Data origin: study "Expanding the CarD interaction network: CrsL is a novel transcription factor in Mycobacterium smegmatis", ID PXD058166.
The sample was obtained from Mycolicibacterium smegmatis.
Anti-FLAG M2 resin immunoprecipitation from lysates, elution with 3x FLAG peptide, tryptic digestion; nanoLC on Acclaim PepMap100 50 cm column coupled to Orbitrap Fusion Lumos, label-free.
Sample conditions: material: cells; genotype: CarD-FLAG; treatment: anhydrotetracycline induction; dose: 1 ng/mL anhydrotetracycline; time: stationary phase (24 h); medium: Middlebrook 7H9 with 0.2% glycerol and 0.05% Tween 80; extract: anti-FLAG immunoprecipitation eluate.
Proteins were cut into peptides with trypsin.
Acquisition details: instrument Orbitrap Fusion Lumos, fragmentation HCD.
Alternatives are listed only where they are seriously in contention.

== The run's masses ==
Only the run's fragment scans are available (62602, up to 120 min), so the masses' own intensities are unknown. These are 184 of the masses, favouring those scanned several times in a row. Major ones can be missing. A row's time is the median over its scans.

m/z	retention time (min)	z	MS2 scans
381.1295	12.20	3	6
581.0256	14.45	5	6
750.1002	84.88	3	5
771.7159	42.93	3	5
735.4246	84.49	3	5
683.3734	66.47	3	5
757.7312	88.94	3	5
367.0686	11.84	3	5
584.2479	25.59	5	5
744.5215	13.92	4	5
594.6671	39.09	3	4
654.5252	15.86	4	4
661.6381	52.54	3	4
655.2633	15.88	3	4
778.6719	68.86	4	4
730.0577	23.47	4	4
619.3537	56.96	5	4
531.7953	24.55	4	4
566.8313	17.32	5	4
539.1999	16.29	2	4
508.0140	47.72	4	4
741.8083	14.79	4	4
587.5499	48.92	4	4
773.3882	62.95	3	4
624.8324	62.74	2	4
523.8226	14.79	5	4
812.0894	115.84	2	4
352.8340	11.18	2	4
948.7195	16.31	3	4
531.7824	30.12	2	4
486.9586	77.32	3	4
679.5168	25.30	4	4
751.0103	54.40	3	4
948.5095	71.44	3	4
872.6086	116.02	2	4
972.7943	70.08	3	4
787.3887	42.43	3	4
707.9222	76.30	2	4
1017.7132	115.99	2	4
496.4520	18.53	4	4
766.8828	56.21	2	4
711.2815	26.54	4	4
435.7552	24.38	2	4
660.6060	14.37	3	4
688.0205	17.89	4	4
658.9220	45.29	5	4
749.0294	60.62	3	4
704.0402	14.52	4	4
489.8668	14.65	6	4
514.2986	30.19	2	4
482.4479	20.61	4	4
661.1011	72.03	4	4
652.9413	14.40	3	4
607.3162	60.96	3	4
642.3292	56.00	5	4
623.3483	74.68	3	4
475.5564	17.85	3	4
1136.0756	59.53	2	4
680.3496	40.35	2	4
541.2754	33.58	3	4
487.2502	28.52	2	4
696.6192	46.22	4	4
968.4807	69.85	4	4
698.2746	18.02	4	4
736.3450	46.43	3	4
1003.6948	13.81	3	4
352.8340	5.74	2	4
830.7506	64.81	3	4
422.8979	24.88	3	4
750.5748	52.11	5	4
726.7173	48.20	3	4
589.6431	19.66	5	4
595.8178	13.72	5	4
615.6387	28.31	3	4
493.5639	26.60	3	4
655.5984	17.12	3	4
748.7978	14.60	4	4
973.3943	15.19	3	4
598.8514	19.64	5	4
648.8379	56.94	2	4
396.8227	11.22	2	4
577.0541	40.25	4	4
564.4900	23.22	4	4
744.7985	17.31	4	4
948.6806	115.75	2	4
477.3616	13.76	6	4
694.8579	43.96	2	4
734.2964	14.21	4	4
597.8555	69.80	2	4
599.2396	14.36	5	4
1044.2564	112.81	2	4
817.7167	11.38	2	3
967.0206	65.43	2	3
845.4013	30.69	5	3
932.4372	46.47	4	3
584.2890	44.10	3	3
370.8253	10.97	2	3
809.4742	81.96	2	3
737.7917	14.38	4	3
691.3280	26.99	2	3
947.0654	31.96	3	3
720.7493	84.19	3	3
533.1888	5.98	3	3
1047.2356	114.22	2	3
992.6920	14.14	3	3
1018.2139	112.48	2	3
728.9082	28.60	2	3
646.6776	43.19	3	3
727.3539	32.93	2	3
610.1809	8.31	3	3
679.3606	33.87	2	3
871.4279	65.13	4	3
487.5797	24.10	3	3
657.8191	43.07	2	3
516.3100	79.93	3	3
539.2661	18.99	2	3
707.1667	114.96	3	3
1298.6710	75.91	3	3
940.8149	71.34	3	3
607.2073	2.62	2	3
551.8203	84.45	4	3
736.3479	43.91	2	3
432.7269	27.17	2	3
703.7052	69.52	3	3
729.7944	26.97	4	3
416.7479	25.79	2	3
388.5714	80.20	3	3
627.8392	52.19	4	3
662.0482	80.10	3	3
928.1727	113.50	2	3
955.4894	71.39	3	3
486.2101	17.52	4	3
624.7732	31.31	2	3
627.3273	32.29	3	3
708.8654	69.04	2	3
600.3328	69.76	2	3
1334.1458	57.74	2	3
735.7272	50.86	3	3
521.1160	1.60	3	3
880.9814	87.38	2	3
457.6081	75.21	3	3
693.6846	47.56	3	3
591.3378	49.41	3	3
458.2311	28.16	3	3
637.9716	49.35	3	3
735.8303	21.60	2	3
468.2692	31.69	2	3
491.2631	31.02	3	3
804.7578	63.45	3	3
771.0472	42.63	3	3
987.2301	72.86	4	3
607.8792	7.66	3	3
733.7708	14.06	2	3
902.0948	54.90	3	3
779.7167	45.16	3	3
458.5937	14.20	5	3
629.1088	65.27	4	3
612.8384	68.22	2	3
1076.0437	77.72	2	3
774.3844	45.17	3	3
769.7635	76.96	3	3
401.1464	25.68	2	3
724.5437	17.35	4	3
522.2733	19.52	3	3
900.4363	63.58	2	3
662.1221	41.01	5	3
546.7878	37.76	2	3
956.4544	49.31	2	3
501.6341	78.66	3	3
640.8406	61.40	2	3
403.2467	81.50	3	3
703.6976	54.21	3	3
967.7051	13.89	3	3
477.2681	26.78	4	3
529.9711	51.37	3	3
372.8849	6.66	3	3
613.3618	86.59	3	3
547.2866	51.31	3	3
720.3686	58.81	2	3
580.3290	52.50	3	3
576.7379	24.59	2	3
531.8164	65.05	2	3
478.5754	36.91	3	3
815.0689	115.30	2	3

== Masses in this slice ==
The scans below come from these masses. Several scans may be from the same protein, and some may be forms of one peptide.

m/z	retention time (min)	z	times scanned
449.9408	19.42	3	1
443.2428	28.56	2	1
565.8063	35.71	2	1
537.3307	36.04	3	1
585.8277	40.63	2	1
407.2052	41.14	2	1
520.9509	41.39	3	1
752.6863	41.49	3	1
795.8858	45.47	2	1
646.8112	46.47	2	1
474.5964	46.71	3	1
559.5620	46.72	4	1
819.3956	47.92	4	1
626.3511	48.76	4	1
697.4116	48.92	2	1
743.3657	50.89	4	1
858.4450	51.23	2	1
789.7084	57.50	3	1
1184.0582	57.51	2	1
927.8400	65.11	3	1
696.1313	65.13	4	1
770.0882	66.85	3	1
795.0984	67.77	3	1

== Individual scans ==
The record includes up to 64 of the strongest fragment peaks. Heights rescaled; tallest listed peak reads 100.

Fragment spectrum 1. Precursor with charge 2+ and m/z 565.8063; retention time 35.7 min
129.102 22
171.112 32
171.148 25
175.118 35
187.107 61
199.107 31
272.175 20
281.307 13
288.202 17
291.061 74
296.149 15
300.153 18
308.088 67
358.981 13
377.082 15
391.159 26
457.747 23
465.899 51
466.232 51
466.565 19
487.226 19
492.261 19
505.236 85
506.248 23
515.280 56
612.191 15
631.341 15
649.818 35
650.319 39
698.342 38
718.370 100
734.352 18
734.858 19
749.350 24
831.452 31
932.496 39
Match: TPTLSVELDR (0.99)
From: GntR-family transcriptional regulator (MSMEI_4541, I7FHZ3)
What each peak is:
129.102 22 unassigned
171.112 32 a2
171.148 25 unassigned
175.118 35 y1
187.107 61 unassigned
199.107 31 b2
272.175 20 unassigned
281.307 13 unassigned
288.202 17 unassigned
291.061 74 unassigned
296.149 15 unassigned
300.153 18 b3
308.088 67 unassigned
358.981 13 unassigned
377.082 15 unassigned
391.159 26 unassigned
457.747 23 y8-18^2
465.899 51 unassigned
466.232 51 unassigned
466.565 19 unassigned
487.226 19 unassigned
492.261 19 unassigned
505.236 85 unassigned
506.248 23 unassigned
515.280 56 y9^2
612.191 15 unassigned
631.341 15 y5
649.818 35 unassigned
650.319 39 unassigned
698.342 38 unassigned
718.370 100 y6
734.352 18 unassigned
734.858 19 unassigned
749.350 24 unassigned
831.452 31 y7
932.496 39 y8

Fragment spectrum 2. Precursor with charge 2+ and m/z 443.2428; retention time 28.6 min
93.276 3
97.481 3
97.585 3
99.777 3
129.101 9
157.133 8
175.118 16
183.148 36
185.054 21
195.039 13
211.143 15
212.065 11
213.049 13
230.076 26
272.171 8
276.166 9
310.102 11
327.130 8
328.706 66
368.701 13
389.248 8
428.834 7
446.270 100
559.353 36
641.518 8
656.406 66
Match: unassigned

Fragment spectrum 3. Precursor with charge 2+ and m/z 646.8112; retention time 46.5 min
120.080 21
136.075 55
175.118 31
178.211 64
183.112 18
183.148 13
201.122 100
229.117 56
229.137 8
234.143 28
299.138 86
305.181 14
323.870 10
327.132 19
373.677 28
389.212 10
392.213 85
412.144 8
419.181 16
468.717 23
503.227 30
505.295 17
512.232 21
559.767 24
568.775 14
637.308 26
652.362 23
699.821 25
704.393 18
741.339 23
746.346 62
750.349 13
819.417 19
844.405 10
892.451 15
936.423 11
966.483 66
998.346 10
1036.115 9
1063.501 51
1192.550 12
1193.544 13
Match: YYFDTTLVDR (0.99)
From: GntR-family transcriptional regulator (MSMEI_4541, I7FHZ3)
What each peak is:
120.080 21 imm. F
136.075 55 imm. Y
175.118 31 y1
178.211 64 unassigned
183.112 18 unassigned
183.148 13 unassigned
201.122 100 unassigned
229.117 56 unassigned
229.137 8 unassigned
234.143 28 unassigned
299.138 86 a2
305.181 14 unassigned
323.870 10 unassigned
327.132 19 b2
373.677 28 unassigned
389.212 10 y3
392.213 85 unassigned
412.144 8 unassigned
419.181 16 unassigned
468.717 23 unassigned
503.227 30 unassigned
505.295 17 unassigned
512.232 21 unassigned
559.767 24 unassigned
568.775 14 unassigned
637.308 26 unassigned
652.362 23 unassigned
699.821 25 unassigned
704.393 18 y6
741.339 23 unassigned
746.346 62 unassigned
750.349 13 unassigned
819.417 19 y7
844.405 10 unassigned
892.451 15 unassigned
936.423 11 unassigned
966.483 66 y8
998.346 10 unassigned
1036.115 9 unassigned
1063.501 51 unassigned
1192.550 12 unassigned
1193.544 13 unassigned

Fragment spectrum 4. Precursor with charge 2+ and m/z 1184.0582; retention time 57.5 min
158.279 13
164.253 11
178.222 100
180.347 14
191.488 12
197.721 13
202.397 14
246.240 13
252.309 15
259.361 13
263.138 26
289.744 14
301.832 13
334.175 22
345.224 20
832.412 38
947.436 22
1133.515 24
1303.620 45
Match: YVALGDSQTEGLWDGDDTVGLR (0.90)
From: Lipolytic enzyme, G-D-S-L (MSMEI_3594, I7G3D5)
What each peak is:
158.279 13 unassigned
164.253 11 unassigned
178.222 100 unassigned
180.347 14 unassigned
191.488 12 unassigned
197.721 13 unassigned
202.397 14 unassigned
246.240 13 unassigned
252.309 15 unassigned
259.361 13 unassigned
263.138 26 b2
289.744 14 unassigned
301.832 13 unassigned
334.175 22 b3
345.224 20 y3
832.412 38 y8
947.436 22 y9
1133.515 24 y10
1303.620 45 y12

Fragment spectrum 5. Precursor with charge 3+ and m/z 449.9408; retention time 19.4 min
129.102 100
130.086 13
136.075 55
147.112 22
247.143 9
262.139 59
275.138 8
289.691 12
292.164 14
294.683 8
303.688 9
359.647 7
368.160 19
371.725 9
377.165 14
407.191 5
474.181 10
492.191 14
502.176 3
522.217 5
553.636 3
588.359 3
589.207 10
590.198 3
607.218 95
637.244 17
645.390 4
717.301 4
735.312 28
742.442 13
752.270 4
Match: HLNKLPANITVK (0.90)
From: Conserved transmembrane protein (MSMEI_4186, I7FPJ5)
What each peak is:
129.102 100 y1-18
130.086 13 y1-17
136.075 55 unassigned
147.112 22 y1
247.143 9 b4^2
262.139 59 unassigned
275.138 8 unassigned
289.691 12 unassigned
292.164 14 unassigned
294.683 8 b5-18^2
303.688 9 b5^2
359.647 7 unassigned
368.160 19 unassigned
371.725 9 y7^2
377.165 14 unassigned
407.191 5 unassigned
474.181 10 unassigned
492.191 14 unassigned
502.176 3 unassigned
522.217 5 unassigned
553.636 3 unassigned
588.359 3 b5-18
589.207 10 unassigned
590.198 3 unassigned
607.218 95 unassigned
637.244 17 unassigned
645.390 4 y6
717.301 4 unassigned
735.312 28 unassigned
742.442 13 y7
752.270 4 unassigned
Probably co-isolated: TTDFGDDK (2+, m/z 449.69): 262.14 is y2; 377.17 is y3; 522.22 is b5; 637.24 is b6; 752.27 is b7

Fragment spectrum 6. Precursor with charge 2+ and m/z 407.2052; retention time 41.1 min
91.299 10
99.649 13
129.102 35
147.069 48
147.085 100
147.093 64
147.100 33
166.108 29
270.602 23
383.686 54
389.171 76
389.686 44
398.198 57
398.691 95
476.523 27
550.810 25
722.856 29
Match: none found

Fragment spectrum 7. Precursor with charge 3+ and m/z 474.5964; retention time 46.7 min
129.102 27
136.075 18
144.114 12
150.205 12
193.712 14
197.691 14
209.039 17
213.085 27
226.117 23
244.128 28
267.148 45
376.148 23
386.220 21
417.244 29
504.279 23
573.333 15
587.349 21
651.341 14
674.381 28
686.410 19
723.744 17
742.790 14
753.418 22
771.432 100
Match: FFDKIPSGLLER (0.90)
From: Saccharopine dehydrogenase (MSMEG_4632, A0R157)
What each peak is:
129.102 27 unassigned
136.075 18 unassigned
144.114 12 unassigned
150.205 12 unassigned
193.712 14 unassigned
197.691 14 unassigned
209.039 17 unassigned
213.085 27 unassigned
226.117 23 unassigned
244.128 28 internal DK
267.148 45 a2
376.148 23 unassigned
386.220 21 y7^2
417.244 29 y3
504.279 23 internal FDKI
573.333 15 unassigned
587.349 21 y5
651.341 14 unassigned
674.381 28 y6
686.410 19 unassigned
723.744 17 unassigned
742.790 14 unassigned
753.418 22 y7-18
771.432 100 y7

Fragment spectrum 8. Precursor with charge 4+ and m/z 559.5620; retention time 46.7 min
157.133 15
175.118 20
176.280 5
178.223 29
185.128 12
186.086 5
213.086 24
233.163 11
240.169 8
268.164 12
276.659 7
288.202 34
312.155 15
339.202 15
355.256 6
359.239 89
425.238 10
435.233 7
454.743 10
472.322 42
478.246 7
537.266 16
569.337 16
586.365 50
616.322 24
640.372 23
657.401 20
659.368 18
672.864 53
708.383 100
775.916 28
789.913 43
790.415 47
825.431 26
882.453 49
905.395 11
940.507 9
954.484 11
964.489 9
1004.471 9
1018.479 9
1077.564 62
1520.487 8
Match: LAEELDRLHPGLAYANLAIR (0.99)
From: Lipolytic enzyme, G-D-S-L (MSMEI_3594, I7G3D5)
What each peak is:
157.133 15 a2
175.118 20 y1
176.280 5 unassigned
178.223 29 unassigned
185.128 12 b2
186.086 5 internal AN
213.086 24 unassigned
233.163 11 unassigned
240.169 8 unassigned
268.164 12 internal PGL
276.659 7 unassigned
288.202 34 y2
312.155 15 unassigned
339.202 15 internal PGLA
355.256 6 unassigned
359.239 89 y3
425.238 10 unassigned
435.233 7 unassigned
454.743 10 unassigned
472.322 42 y4
478.246 7 unassigned
537.266 16 unassigned
569.337 16 y5-17
586.365 50 y5
616.322 24 b11^2
640.372 23 y6-17
657.401 20 y6
659.368 18 unassigned
672.864 53 b12^2
708.383 100 b13^2
775.916 28 unassigned
789.913 43 b14^2
790.415 47 b14^2 isotope
825.431 26 b15^2
882.453 49 b16^2
905.395 11 unassigned
940.507 9 b8
954.484 11 unassigned
964.489 9 unassigned
1004.471 9 unassigned
1018.479 9 unassigned
1077.564 62 b9
1520.487 8 unassigned

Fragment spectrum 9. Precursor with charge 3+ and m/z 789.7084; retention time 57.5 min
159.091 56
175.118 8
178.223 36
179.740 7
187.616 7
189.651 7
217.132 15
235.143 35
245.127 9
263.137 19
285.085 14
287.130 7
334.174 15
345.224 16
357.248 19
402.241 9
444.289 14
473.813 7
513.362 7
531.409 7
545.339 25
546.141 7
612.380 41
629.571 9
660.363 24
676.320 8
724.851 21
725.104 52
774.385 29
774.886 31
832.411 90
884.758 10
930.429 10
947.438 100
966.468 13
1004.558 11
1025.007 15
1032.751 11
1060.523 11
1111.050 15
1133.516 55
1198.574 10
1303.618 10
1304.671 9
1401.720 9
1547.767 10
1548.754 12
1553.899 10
The same neutral mass as scan 4, at another charge and at about the same time. Recurring here: scan 4's b2, b3, y3, y8, y9, y10 and y12.
Match: YVALGDSQTEGLWDGDDTVGLR (0.99)
From: Lipolytic enzyme, G-D-S-L (MSMEI_3594, I7G3D5)
What each peak is:
159.091 56 imm. W
175.118 8 y1
178.223 36 unassigned
179.740 7 unassigned
187.616 7 unassigned
189.651 7 unassigned
217.132 15 unassigned
235.143 35 a2
245.127 9 b2-18
263.137 19 b2
285.085 14 unassigned
287.130 7 unassigned
334.174 15 b3
345.224 16 y3
357.248 19 unassigned
402.241 9 unassigned
444.289 14 y4
473.813 7 unassigned
513.362 7 unassigned
531.409 7 unassigned
545.339 25 y5
546.141 7 unassigned
612.380 41 unassigned
629.571 9 unassigned
660.363 24 y6
676.320 8 unassigned
724.851 21 unassigned
725.104 52 unassigned
774.385 29 unassigned
774.886 31 unassigned
832.411 90 y8
884.758 10 unassigned
930.429 10 unassigned
947.438 100 y9
966.468 13 unassigned
1004.558 11 unassigned
1025.007 15 unassigned
1032.751 11 unassigned
1060.523 11 unassigned
1111.050 15 unassigned
1133.516 55 y10
1198.574 10 unassigned
1303.618 10 y12
1304.671 9 unassigned
1401.720 9 unassigned
1547.767 10 unassigned
1548.754 12 unassigned
1553.899 10 unassigned

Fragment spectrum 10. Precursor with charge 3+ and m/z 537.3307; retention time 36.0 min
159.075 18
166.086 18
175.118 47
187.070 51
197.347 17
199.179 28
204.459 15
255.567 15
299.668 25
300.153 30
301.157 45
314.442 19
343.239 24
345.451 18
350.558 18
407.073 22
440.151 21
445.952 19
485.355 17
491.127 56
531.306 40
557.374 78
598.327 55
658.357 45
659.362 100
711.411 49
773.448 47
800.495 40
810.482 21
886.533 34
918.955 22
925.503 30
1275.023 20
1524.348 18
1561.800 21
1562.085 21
Match: RAIQELVDKGLLVR (0.90)
From: GntR-family transcriptional regulator (MSMEI_4541, I7FHZ3)
What each peak is:
159.075 18 unassigned
166.086 18 unassigned
175.118 47 y1
187.070 51 unassigned
197.347 17 unassigned
199.179 28 unassigned
204.459 15 unassigned
255.567 15 unassigned
299.668 25 b5^2
300.153 30 unassigned
301.157 45 unassigned
314.442 19 unassigned
343.239 24 y6^2
345.451 18 unassigned
350.558 18 unassigned
407.073 22 unassigned
440.151 21 unassigned
445.952 19 unassigned
485.355 17 unassigned
491.127 56 unassigned
531.306 40 unassigned
557.374 78 y5
598.327 55 b5
658.357 45 unassigned
659.362 100 unassigned
711.411 49 b6
773.448 47 unassigned
800.495 40 y7
810.482 21 b7
886.533 34 unassigned
918.955 22 unassigned
925.503 30 b8
1275.023 20 unassigned
1524.348 18 unassigned
1561.800 21 unassigned
1562.085 21 unassigned

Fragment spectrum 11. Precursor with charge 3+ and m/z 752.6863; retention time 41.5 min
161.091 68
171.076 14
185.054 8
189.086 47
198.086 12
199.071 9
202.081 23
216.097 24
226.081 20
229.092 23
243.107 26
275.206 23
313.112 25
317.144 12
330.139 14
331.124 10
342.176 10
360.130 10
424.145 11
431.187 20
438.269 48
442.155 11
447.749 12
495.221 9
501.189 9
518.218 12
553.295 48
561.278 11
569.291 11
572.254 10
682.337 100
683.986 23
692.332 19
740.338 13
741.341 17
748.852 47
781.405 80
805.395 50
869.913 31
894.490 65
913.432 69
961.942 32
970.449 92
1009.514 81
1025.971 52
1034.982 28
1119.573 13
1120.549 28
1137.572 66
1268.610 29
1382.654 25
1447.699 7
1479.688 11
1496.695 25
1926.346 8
Match: TSQNSELNNMQDLVEDYKK (0.99)
From: Keratin, type II cytoskeletal 2 epidermal (KRT2, P35908, Homo sapiens) (or a close relative), a common contaminant
What each peak is:
161.091 68 a2
171.076 14 b2-18
185.054 8 unassigned
189.086 47 b2
198.086 12 internal SQ-18
199.071 9 unassigned
202.081 23 internal NS
216.097 24 internal SQ
226.081 20 unassigned
229.092 23 internal NN
243.107 26 internal QN
275.206 23 y2
313.112 25 internal NSE-18
317.144 12 b3
330.139 14 internal SQN
331.124 10 internal NSE
342.176 10 internal LNN
360.130 10 internal NNM
424.145 11 unassigned
431.187 20 b4
438.269 48 y3
442.155 11 unassigned
447.749 12 y7^2
495.221 9 unassigned
501.189 9 b5-17
518.218 12 b5
553.295 48 y4
561.278 11 unassigned
569.291 11 y9^2
572.254 10 unassigned
682.337 100 y5
683.986 23 unassigned
692.332 19 unassigned
740.338 13 y12-17^2
741.341 17 unassigned
748.852 47 y12^2
781.405 80 y6
805.395 50 y13^2
869.913 31 y14^2
894.490 65 y7
913.432 69 y15^2
961.942 32 y16-17^2
970.449 92 y16^2
1009.514 81 y8
1025.971 52 y17-17^2
1034.982 28 unassigned
1119.573 13 y9-18
1120.549 28 y9-17
1137.572 66 y9
1268.610 29 y10
1382.654 25 y11
1447.699 7 unassigned
1479.688 11 unassigned
1496.695 25 y12
1926.346 8 unassigned

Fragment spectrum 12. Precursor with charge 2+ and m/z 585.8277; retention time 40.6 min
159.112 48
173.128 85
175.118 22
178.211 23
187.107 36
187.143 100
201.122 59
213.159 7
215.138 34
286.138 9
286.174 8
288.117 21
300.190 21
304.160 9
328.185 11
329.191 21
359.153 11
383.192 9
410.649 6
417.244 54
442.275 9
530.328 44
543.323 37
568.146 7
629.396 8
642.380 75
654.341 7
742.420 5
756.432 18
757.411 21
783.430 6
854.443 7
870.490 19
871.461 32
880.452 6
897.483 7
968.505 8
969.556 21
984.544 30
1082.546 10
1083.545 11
Match: SVLDNVTLGPR (0.99)
From: ABC transporter, ATP-binding protein GluA (MSMEG_6911, A0R7H1)
What each peak is:
159.112 48 a2
173.128 85 unassigned
175.118 22 y1
178.211 23 unassigned
187.107 36 b2
187.143 100 unassigned
201.122 59 unassigned
213.159 7 unassigned
215.138 34 unassigned
286.138 9 unassigned
286.174 8 unassigned
288.117 21 unassigned
300.190 21 b3
304.160 9 unassigned
328.185 11 internal VLD
329.191 21 y3
359.153 11 unassigned
383.192 9 unassigned
410.649 6 unassigned
417.244 54 unassigned
442.275 9 y4
530.328 44 unassigned
543.323 37 y5
568.146 7 unassigned
629.396 8 unassigned
642.380 75 unassigned
654.341 7 unassigned
742.420 5 unassigned
756.432 18 y7
757.411 21 unassigned
783.430 6 unassigned
854.443 7 unassigned
870.490 19 unassigned
871.461 32 y8
880.452 6 unassigned
897.483 7 unassigned
968.505 8 unassigned
969.556 21 unassigned
984.544 30 y9
1082.546 10 unassigned
1083.545 11 unassigned
Probably co-isolated: TVVLDPGVELK (2+, m/z 585.34): 201.12 is b2; 642.38 is y6; 757.41 is y7; 870.49 is y8; 969.56 is y9

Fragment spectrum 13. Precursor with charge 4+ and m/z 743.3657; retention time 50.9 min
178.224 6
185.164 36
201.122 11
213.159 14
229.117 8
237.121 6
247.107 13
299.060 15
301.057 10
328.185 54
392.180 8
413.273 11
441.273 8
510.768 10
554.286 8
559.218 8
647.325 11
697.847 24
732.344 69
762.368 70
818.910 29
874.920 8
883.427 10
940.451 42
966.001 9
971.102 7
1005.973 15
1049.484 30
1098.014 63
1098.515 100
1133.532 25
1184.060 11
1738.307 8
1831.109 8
Match: LVDLYTAPSMNEIETWSPDRVHGSPR (0.99)
From: Lipolytic enzyme, G-D-S-L (MSMEI_3594, I7G3D5)
What each peak is:
178.224 6 unassigned
185.164 36 a2
201.122 11 internal DL-28
213.159 14 b2
229.117 8 internal DL
237.121 6 unassigned
247.107 13 unassigned
299.060 15 unassigned
301.057 10 unassigned
328.185 54 b3
392.180 8 internal DLY
413.273 11 a4
441.273 8 b4
510.768 10 y9^2
554.286 8 y10^2
559.218 8 internal PSMNE
647.325 11 y11^2
697.847 24 y12^2
732.344 69 y19^3
762.368 70 y13^2
818.910 29 y14^2
874.920 8 y15-17^2
883.427 10 y15^2
940.451 42 y16^2
966.001 9 unassigned
971.102 7 unassigned
1005.973 15 y17^2
1049.484 30 y18^2
1098.014 63 y19^2
1098.515 100 y19^2 isotope
1133.532 25 y20^2
1184.060 11 y21^2
1738.307 8 unassigned
1831.109 8 unassigned

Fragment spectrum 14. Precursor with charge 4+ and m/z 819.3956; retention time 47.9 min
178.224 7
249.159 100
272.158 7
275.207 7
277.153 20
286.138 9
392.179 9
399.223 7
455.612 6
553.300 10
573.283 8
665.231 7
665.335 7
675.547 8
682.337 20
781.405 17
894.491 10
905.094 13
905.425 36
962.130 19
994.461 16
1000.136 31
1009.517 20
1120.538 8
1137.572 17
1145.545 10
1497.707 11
Against scan 11, this peptide measures about 1018.52 Da heavier. The peaks in common include scan 11's y2, y4, y5, y6, y7, y8 and y9.
Match: YLDGLTAERTSQNSELNNMQDLVEDYKK (0.90)
From: Keratin, type II cytoskeletal 2 epidermal (KRT2, P35908, Homo sapiens) (or a close relative), a common contaminant
What each peak is:
178.224 7 unassigned
249.159 100 a2
272.158 7 internal GLT
275.207 7 y2
277.153 20 b2
286.138 9 internal LDG
392.179 9 b3
399.223 7 internal LDGL
455.612 6 unassigned
553.300 10 y4
573.283 8 unassigned
665.231 7 unassigned
665.335 7 unassigned
675.547 8 unassigned
682.337 20 y5
781.405 17 y6
894.491 10 y7
905.094 13 y23^3
905.425 36 y23^3 isotope
962.130 19 unassigned
994.461 16 unassigned
1000.136 31 y26^3
1009.517 20 y8
1120.538 8 y9-17
1137.572 17 y9
1145.545 10 unassigned
1497.707 11 unassigned

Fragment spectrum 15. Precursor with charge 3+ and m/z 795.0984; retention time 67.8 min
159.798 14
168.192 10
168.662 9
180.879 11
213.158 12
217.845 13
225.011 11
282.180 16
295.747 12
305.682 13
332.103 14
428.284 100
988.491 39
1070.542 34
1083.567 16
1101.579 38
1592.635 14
Match: LVGETPIYDIIVGNGEGEVPLAK (0.60)
From: Conserved transmembrane protein (MSMEI_4186, I7FPJ5), if the peptide is right
What each peak is:
159.798 14 unassigned
168.192 10 unassigned
168.662 9 unassigned
180.879 11 unassigned
213.158 12 b2
217.845 13 unassigned
225.011 11 unassigned
282.180 16 internal PLA
295.747 12 unassigned
305.682 13 unassigned
332.103 14 unassigned
428.284 100 y4
988.491 39 b9
1070.542 34 y11
1083.567 16 b10-18
1101.579 38 b10
1592.635 14 unassigned

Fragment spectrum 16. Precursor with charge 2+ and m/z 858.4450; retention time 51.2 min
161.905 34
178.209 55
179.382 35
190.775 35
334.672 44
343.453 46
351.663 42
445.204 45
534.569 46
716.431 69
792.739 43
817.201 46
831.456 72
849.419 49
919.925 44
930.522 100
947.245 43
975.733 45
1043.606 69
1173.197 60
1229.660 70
Match: ATADGAGELVDTDLVLR (0.90)
From: Saccharopine dehydrogenase (MSMEG_4632, A0R157)
What each peak is:
161.905 34 unassigned
178.209 55 unassigned
179.382 35 unassigned
190.775 35 unassigned
334.672 44 unassigned
343.453 46 unassigned
351.663 42 unassigned
445.204 45 unassigned
534.569 46 unassigned
716.431 69 y6
792.739 43 unassigned
817.201 46 unassigned
831.456 72 y7
849.419 49 unassigned
919.925 44 unassigned
930.522 100 y8
947.245 43 unassigned
975.733 45 unassigned
1043.606 69 y9
1173.197 60 unassigned
1229.660 70 y11

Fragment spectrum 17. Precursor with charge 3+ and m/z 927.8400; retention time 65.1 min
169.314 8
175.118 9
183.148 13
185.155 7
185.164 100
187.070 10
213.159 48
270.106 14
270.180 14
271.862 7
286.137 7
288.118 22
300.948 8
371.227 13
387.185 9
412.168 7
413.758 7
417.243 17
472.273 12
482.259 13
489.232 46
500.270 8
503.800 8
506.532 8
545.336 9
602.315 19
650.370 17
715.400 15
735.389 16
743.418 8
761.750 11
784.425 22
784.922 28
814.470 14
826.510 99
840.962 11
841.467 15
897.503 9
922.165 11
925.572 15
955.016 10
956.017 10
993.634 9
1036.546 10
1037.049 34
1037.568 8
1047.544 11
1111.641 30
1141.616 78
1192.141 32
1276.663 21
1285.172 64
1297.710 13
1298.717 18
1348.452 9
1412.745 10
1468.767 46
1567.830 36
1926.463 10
Match: LVGETPIYDIIVGNGEGEVPLAKLER (0.99)
From: Conserved transmembrane protein (MSMEI_4186, I7FPJ5)
What each peak is:
169.314 8 unassigned
175.118 9 y1
183.148 13 unassigned
185.155 7 unassigned
185.164 100 a2
187.070 10 internal GE
213.159 48 b2
270.106 14 internal GET-18
270.180 14 b3
271.862 7 unassigned
286.137 7 internal VGE
288.118 22 internal GET
300.948 8 unassigned
371.227 13 internal KLE
387.185 9 internal VGET
412.168 7 unassigned
413.758 7 y7^2
417.243 17 y3
472.273 12 a5
482.259 13 b5-18
489.232 46 internal PIYD
500.270 8 b5
503.800 8 unassigned
506.532 8 unassigned
545.336 9 y4
602.315 19 internal PIYDI
650.370 17 unassigned
715.400 15 internal PIYDII
735.389 16 unassigned
743.418 8 unassigned
761.750 11 unassigned
784.425 22 y15^2
784.922 28 y15^2 isotope
814.470 14 unassigned
826.510 99 y7
840.962 11 y16^2
841.467 15 y16^2 isotope
897.503 9 y17^2
922.165 11 parent-17^3
925.572 15 y8
955.016 10 y18^2
956.017 10 unassigned
993.634 9 unassigned
1036.546 10 y19^2
1037.049 34 unassigned
1037.568 8 unassigned
1047.544 11 unassigned
1111.641 30 y10
1141.616 78 y21^2
1192.141 32 y22^2
1276.663 21 y24-17^2
1285.172 64 y24^2
1297.710 13 y12
1298.717 18 y12 isotope
1348.452 9 unassigned
1412.745 10 unassigned
1468.767 46 y14
1567.830 36 y15
1926.463 10 unassigned

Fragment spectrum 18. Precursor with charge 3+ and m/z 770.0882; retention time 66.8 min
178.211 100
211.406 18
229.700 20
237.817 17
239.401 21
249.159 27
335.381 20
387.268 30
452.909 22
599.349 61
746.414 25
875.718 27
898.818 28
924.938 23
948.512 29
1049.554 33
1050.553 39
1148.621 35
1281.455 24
Match: LYAALAQTGATVVTTTFPDIVR (0.90)
From: Lipolytic enzyme, G-D-S-L (MSMEI_3594, I7G3D5)
What each peak is:
178.211 100 unassigned
211.406 18 unassigned
229.700 20 unassigned
237.817 17 unassigned
239.401 21 unassigned
249.159 27 a2
335.381 20 unassigned
387.268 30 y3
452.909 22 unassigned
599.349 61 y5
746.414 25 y6
875.718 27 unassigned
898.818 28 unassigned
924.938 23 unassigned
948.512 29 y8
1049.554 33 y9
1050.553 39 y9 isotope
1148.621 35 y10
1281.455 24 unassigned

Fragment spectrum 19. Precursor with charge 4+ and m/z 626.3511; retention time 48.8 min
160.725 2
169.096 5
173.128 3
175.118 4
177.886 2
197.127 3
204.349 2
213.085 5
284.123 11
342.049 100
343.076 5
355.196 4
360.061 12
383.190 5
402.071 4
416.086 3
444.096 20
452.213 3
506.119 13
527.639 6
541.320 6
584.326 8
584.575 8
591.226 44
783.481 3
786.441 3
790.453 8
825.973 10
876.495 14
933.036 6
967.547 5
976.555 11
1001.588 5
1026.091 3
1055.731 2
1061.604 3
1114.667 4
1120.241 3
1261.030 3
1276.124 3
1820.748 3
Match: PAPDAVSLTATNIHLAFGPNKVLR (0.98)
From: ABC transporter, ATP-binding protein GluA (MSMEG_6911, A0R7H1)
What each peak is:
160.725 2 unassigned
169.096 5 b2
173.128 3 unassigned
175.118 4 y1
177.886 2 unassigned
197.127 3 unassigned
204.349 2 unassigned
213.085 5 unassigned
284.123 11 internal APD
342.049 100 unassigned
343.076 5 unassigned
355.196 4 unassigned
360.061 12 unassigned
383.190 5 internal PDAV
402.071 4 unassigned
416.086 3 unassigned
444.096 20 unassigned
452.213 3 b5
506.119 13 unassigned
527.639 6 unassigned
541.320 6 unassigned
584.326 8 y22^4
584.575 8 y22^4 isotope
591.226 44 unassigned
783.481 3 y7
786.441 3 unassigned
790.453 8 y14^2
825.973 10 y15^2
876.495 14 y16^2
933.036 6 y17^2
967.547 5 y18-18^2
976.555 11 y18^2
1001.588 5 y9
1026.091 3 y19^2
1055.731 2 unassigned
1061.604 3 y20^2
1114.667 4 y10
1120.241 3 unassigned
1261.030 3 unassigned
1276.124 3 unassigned
1820.748 3 unassigned

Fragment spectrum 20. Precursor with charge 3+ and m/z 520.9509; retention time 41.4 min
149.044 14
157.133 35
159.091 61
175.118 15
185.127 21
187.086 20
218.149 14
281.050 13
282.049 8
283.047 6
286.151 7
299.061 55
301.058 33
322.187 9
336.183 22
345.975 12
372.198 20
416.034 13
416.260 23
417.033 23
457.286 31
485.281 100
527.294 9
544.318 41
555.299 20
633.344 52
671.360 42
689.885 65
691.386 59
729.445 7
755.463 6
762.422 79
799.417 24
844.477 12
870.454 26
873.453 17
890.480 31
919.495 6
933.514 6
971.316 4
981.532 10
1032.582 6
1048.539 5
Match: RSQLWQAFQIQR (0.99)
From: Conserved transmembrane protein (MSMEI_4186, I7FPJ5)
What each peak is:
149.044 14 unassigned
157.133 35 unassigned
159.091 61 imm. W
175.118 15 y1
185.127 21 unassigned
187.086 20 unassigned
218.149 14 unassigned
281.050 13 unassigned
282.049 8 unassigned
283.047 6 unassigned
286.151 7 y2-17
299.061 55 unassigned
301.058 33 unassigned
322.187 9 unassigned
336.183 22 b5^2
345.975 12 unassigned
372.198 20 b3
416.034 13 unassigned
416.260 23 y3
417.033 23 unassigned
457.286 31 a4
485.281 100 b4
527.294 9 y4-17
544.318 41 y4
555.299 20 unassigned
633.344 52 unassigned
671.360 42 b5
689.885 65 unassigned
691.386 59 y5
729.445 7 unassigned
755.463 6 unassigned
762.422 79 y6
799.417 24 b6
844.477 12 unassigned
870.454 26 b7
873.453 17 y7-17
890.480 31 y7
919.495 6 unassigned
933.514 6 unassigned
971.316 4 unassigned
981.532 10 unassigned
1032.582 6 unassigned
1048.539 5 unassigned

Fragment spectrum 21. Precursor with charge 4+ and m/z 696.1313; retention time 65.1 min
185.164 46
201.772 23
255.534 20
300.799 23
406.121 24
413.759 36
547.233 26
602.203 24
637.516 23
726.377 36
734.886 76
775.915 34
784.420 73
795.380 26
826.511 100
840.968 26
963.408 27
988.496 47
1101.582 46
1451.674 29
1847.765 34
The same neutral mass as scan 17, at another charge and at about the same time. Recurring here: scan 17's y7, y7^2, y15^2 and y16^2.
Match: LVGETPIYDIIVGNGEGEVPLAKLER (0.60)
From: Conserved transmembrane protein (MSMEI_4186, I7FPJ5), if the peptide is right
What each peak is:
185.164 46 a2
201.772 23 unassigned
255.534 20 unassigned
300.799 23 unassigned
406.121 24 unassigned
413.759 36 y7^2
547.233 26 unassigned
602.203 24 unassigned
637.516 23 unassigned
726.377 36 y14-17^2
734.886 76 y14^2
775.915 34 y15-17^2
784.420 73 y15^2
795.380 26 unassigned
826.511 100 y7
840.968 26 y16^2
963.408 27 unassigned
988.496 47 b9
1101.582 46 b10
1451.674 29 unassigned
1847.765 34 unassigned

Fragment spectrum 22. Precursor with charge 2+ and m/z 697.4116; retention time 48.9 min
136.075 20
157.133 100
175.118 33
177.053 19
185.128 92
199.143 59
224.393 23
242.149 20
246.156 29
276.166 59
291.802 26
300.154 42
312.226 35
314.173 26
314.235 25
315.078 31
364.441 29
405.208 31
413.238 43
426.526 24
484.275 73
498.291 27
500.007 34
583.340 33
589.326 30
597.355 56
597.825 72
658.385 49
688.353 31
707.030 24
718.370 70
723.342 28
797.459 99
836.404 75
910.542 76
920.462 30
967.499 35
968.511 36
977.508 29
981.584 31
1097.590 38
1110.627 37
Match: ALVEALVPGQLAGR (0.90)
From: Glycosyl transferase, WecB/TagA/CpsF family (MSMEI_5801, I7GFX3)
What each peak is:
136.075 20 unassigned
157.133 100 a2
175.118 33 y1
177.053 19 unassigned
185.128 92 b2
199.143 59 unassigned
224.393 23 unassigned
242.149 20 internal LAG
246.156 29 unassigned
276.166 59 unassigned
291.802 26 unassigned
300.154 42 internal VEA
312.226 35 unassigned
314.173 26 unassigned
314.235 25 unassigned
315.078 31 unassigned
364.441 29 unassigned
405.208 31 unassigned
413.238 43 b4
426.526 24 unassigned
484.275 73 b5
498.291 27 unassigned
500.007 34 unassigned
583.340 33 unassigned
589.326 30 unassigned
597.355 56 b6
597.825 72 unassigned
658.385 49 unassigned
688.353 31 unassigned
707.030 24 unassigned
718.370 70 unassigned
723.342 28 unassigned
797.459 99 y8
836.404 75 unassigned
910.542 76 y9
920.462 30 unassigned
967.499 35 unassigned
968.511 36 unassigned
977.508 29 unassigned
981.584 31 y10
1097.590 38 unassigned
1110.627 37 y11

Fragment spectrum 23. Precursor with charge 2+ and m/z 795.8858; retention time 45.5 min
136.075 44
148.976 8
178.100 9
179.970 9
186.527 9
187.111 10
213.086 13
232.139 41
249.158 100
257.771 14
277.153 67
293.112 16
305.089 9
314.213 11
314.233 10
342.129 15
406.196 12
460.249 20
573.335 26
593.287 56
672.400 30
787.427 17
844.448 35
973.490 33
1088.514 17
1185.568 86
Match: LYEPDEGDVLLDGR (0.99)
From: ABC transporter, ATP-binding protein GluA (MSMEG_6911, A0R7H1)
What each peak is:
136.075 44 imm. Y
148.976 8 unassigned
178.100 9 unassigned
179.970 9 unassigned
186.527 9 unassigned
187.111 10 unassigned
213.086 13 internal PD
232.139 41 y2
249.158 100 a2
257.771 14 unassigned
277.153 67 b2
293.112 16 internal YE
305.089 9 unassigned
314.213 11 unassigned
314.233 10 unassigned
342.129 15 internal EPD
406.196 12 b3
460.249 20 y4
573.335 26 y5
593.287 56 y11^2
672.400 30 y6
787.427 17 y7
844.448 35 y8
973.490 33 y9
1088.514 17 y10
1185.568 86 y11

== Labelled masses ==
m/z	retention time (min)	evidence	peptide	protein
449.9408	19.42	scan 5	HLNKLPANITVK	Conserved transmembrane protein (I7FPJ5)
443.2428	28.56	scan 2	unknown	-
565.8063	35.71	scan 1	TPTLSVELDR	GntR-family transcriptional regulator (I7FHZ3)
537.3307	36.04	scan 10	RAIQELVDKGLLVR	GntR-family transcriptional regulator (I7FHZ3)
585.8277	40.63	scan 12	SVLDNVTLGPR	ABC transporter, ATP-binding protein GluA (A0R7H1)
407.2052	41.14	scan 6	unknown	-
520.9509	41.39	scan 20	RSQLWQAFQIQR	Conserved transmembrane protein (I7FPJ5)
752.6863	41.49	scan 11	TSQNSELNNMQDLVEDYKK	KRT2 of Homo sapiens (or a close relative), a contaminant
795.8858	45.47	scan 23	LYEPDEGDVLLDGR	ABC transporter, ATP-binding protein GluA (A0R7H1)
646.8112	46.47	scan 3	YYFDTTLVDR	GntR-family transcriptional regulator (I7FHZ3)
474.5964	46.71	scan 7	FFDKIPSGLLER	Saccharopine dehydrogenase (A0R157)
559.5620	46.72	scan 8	LAEELDRLHPGLAYANLAIR	Lipolytic enzyme, G-D-S-L (I7G3D5)
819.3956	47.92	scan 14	YLDGLTAERTSQNSELNNMQDLVEDYKK	KRT2 of Homo sapiens (or a close relative), a contaminant
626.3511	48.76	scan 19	PAPDAVSLTATNIHLAFGPNKVLR	ABC transporter, ATP-binding protein GluA (A0R7H1)
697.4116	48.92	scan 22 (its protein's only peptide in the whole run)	ALVEALVPGQLAGR	Glycosyl transferase, WecB/TagA/CpsF family (I7GFX3) (rests on one peptide)
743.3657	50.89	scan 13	LVDLYTAPSMNEIETWSPDRVHGSPR	Lipolytic enzyme, G-D-S-L (I7G3D5)
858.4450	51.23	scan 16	ATADGAGELVDTDLVLR	Saccharopine dehydrogenase (A0R157)
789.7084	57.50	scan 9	YVALGDSQTEGLWDGDDTVGLR	Lipolytic enzyme, G-D-S-L (I7G3D5)
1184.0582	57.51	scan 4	YVALGDSQTEGLWDGDDTVGLR	Lipolytic enzyme, G-D-S-L (I7G3D5)
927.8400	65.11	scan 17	LVGETPIYDIIVGNGEGEVPLAKLER	Conserved transmembrane protein (I7FPJ5)
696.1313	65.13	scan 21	LVGETPIYDIIVGNGEGEVPLAKLER (uncertain)	Conserved transmembrane protein (I7FPJ5), if the peptide is right
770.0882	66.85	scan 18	LYAALAQTGATVVTTTFPDIVR	Lipolytic enzyme, G-D-S-L (I7G3D5)
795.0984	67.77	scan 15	LVGETPIYDIIVGNGEGEVPLAK (uncertain)	Conserved transmembrane protein (I7FPJ5), if the peptide is right

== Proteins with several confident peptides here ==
- Scans 1, 3 and 10: 3 peptides of GntR-family transcriptional regulator (MSMEI_4541, I7FHZ3). These scans cover residues 2-11, 59-72 and 236-245 of its 245 residues.
- Scans 4, 8, 9, 13 and 18: 4 peptides of Lipolytic enzyme, G-D-S-L (MSMEI_3594, I7G3D5). These scans cover residues 7-28, 34-53, 102-123 and 153-178 of its 260 residues.
- Scans 5, 17 and 20: 3 peptides of Conserved transmembrane protein (MSMEI_4186, I7FPJ5). These scans cover residues 29-40 and 171-208 of its 250 residues. Scans 15 and 21 may belong here too.
- Scans 7 and 16: 2 peptides of Saccharopine dehydrogenase (MSMEG_4632, A0R157). These scans cover residues 156-172 and 305-316 of its 416 residues.
- Scans 11 and 14: 2 peptides of Keratin, type II cytoskeletal 2 epidermal (KRT2, P35908, Homo sapiens), a common contaminant. These scans cover residues 239-266 of its 639 residues.
- Scans 12, 19 and 23: 3 peptides of ABC transporter, ATP-binding protein GluA (MSMEG_6911, A0R7H1). These scans cover residues 2-25, 57-70 and 98-108 of its 245 residues.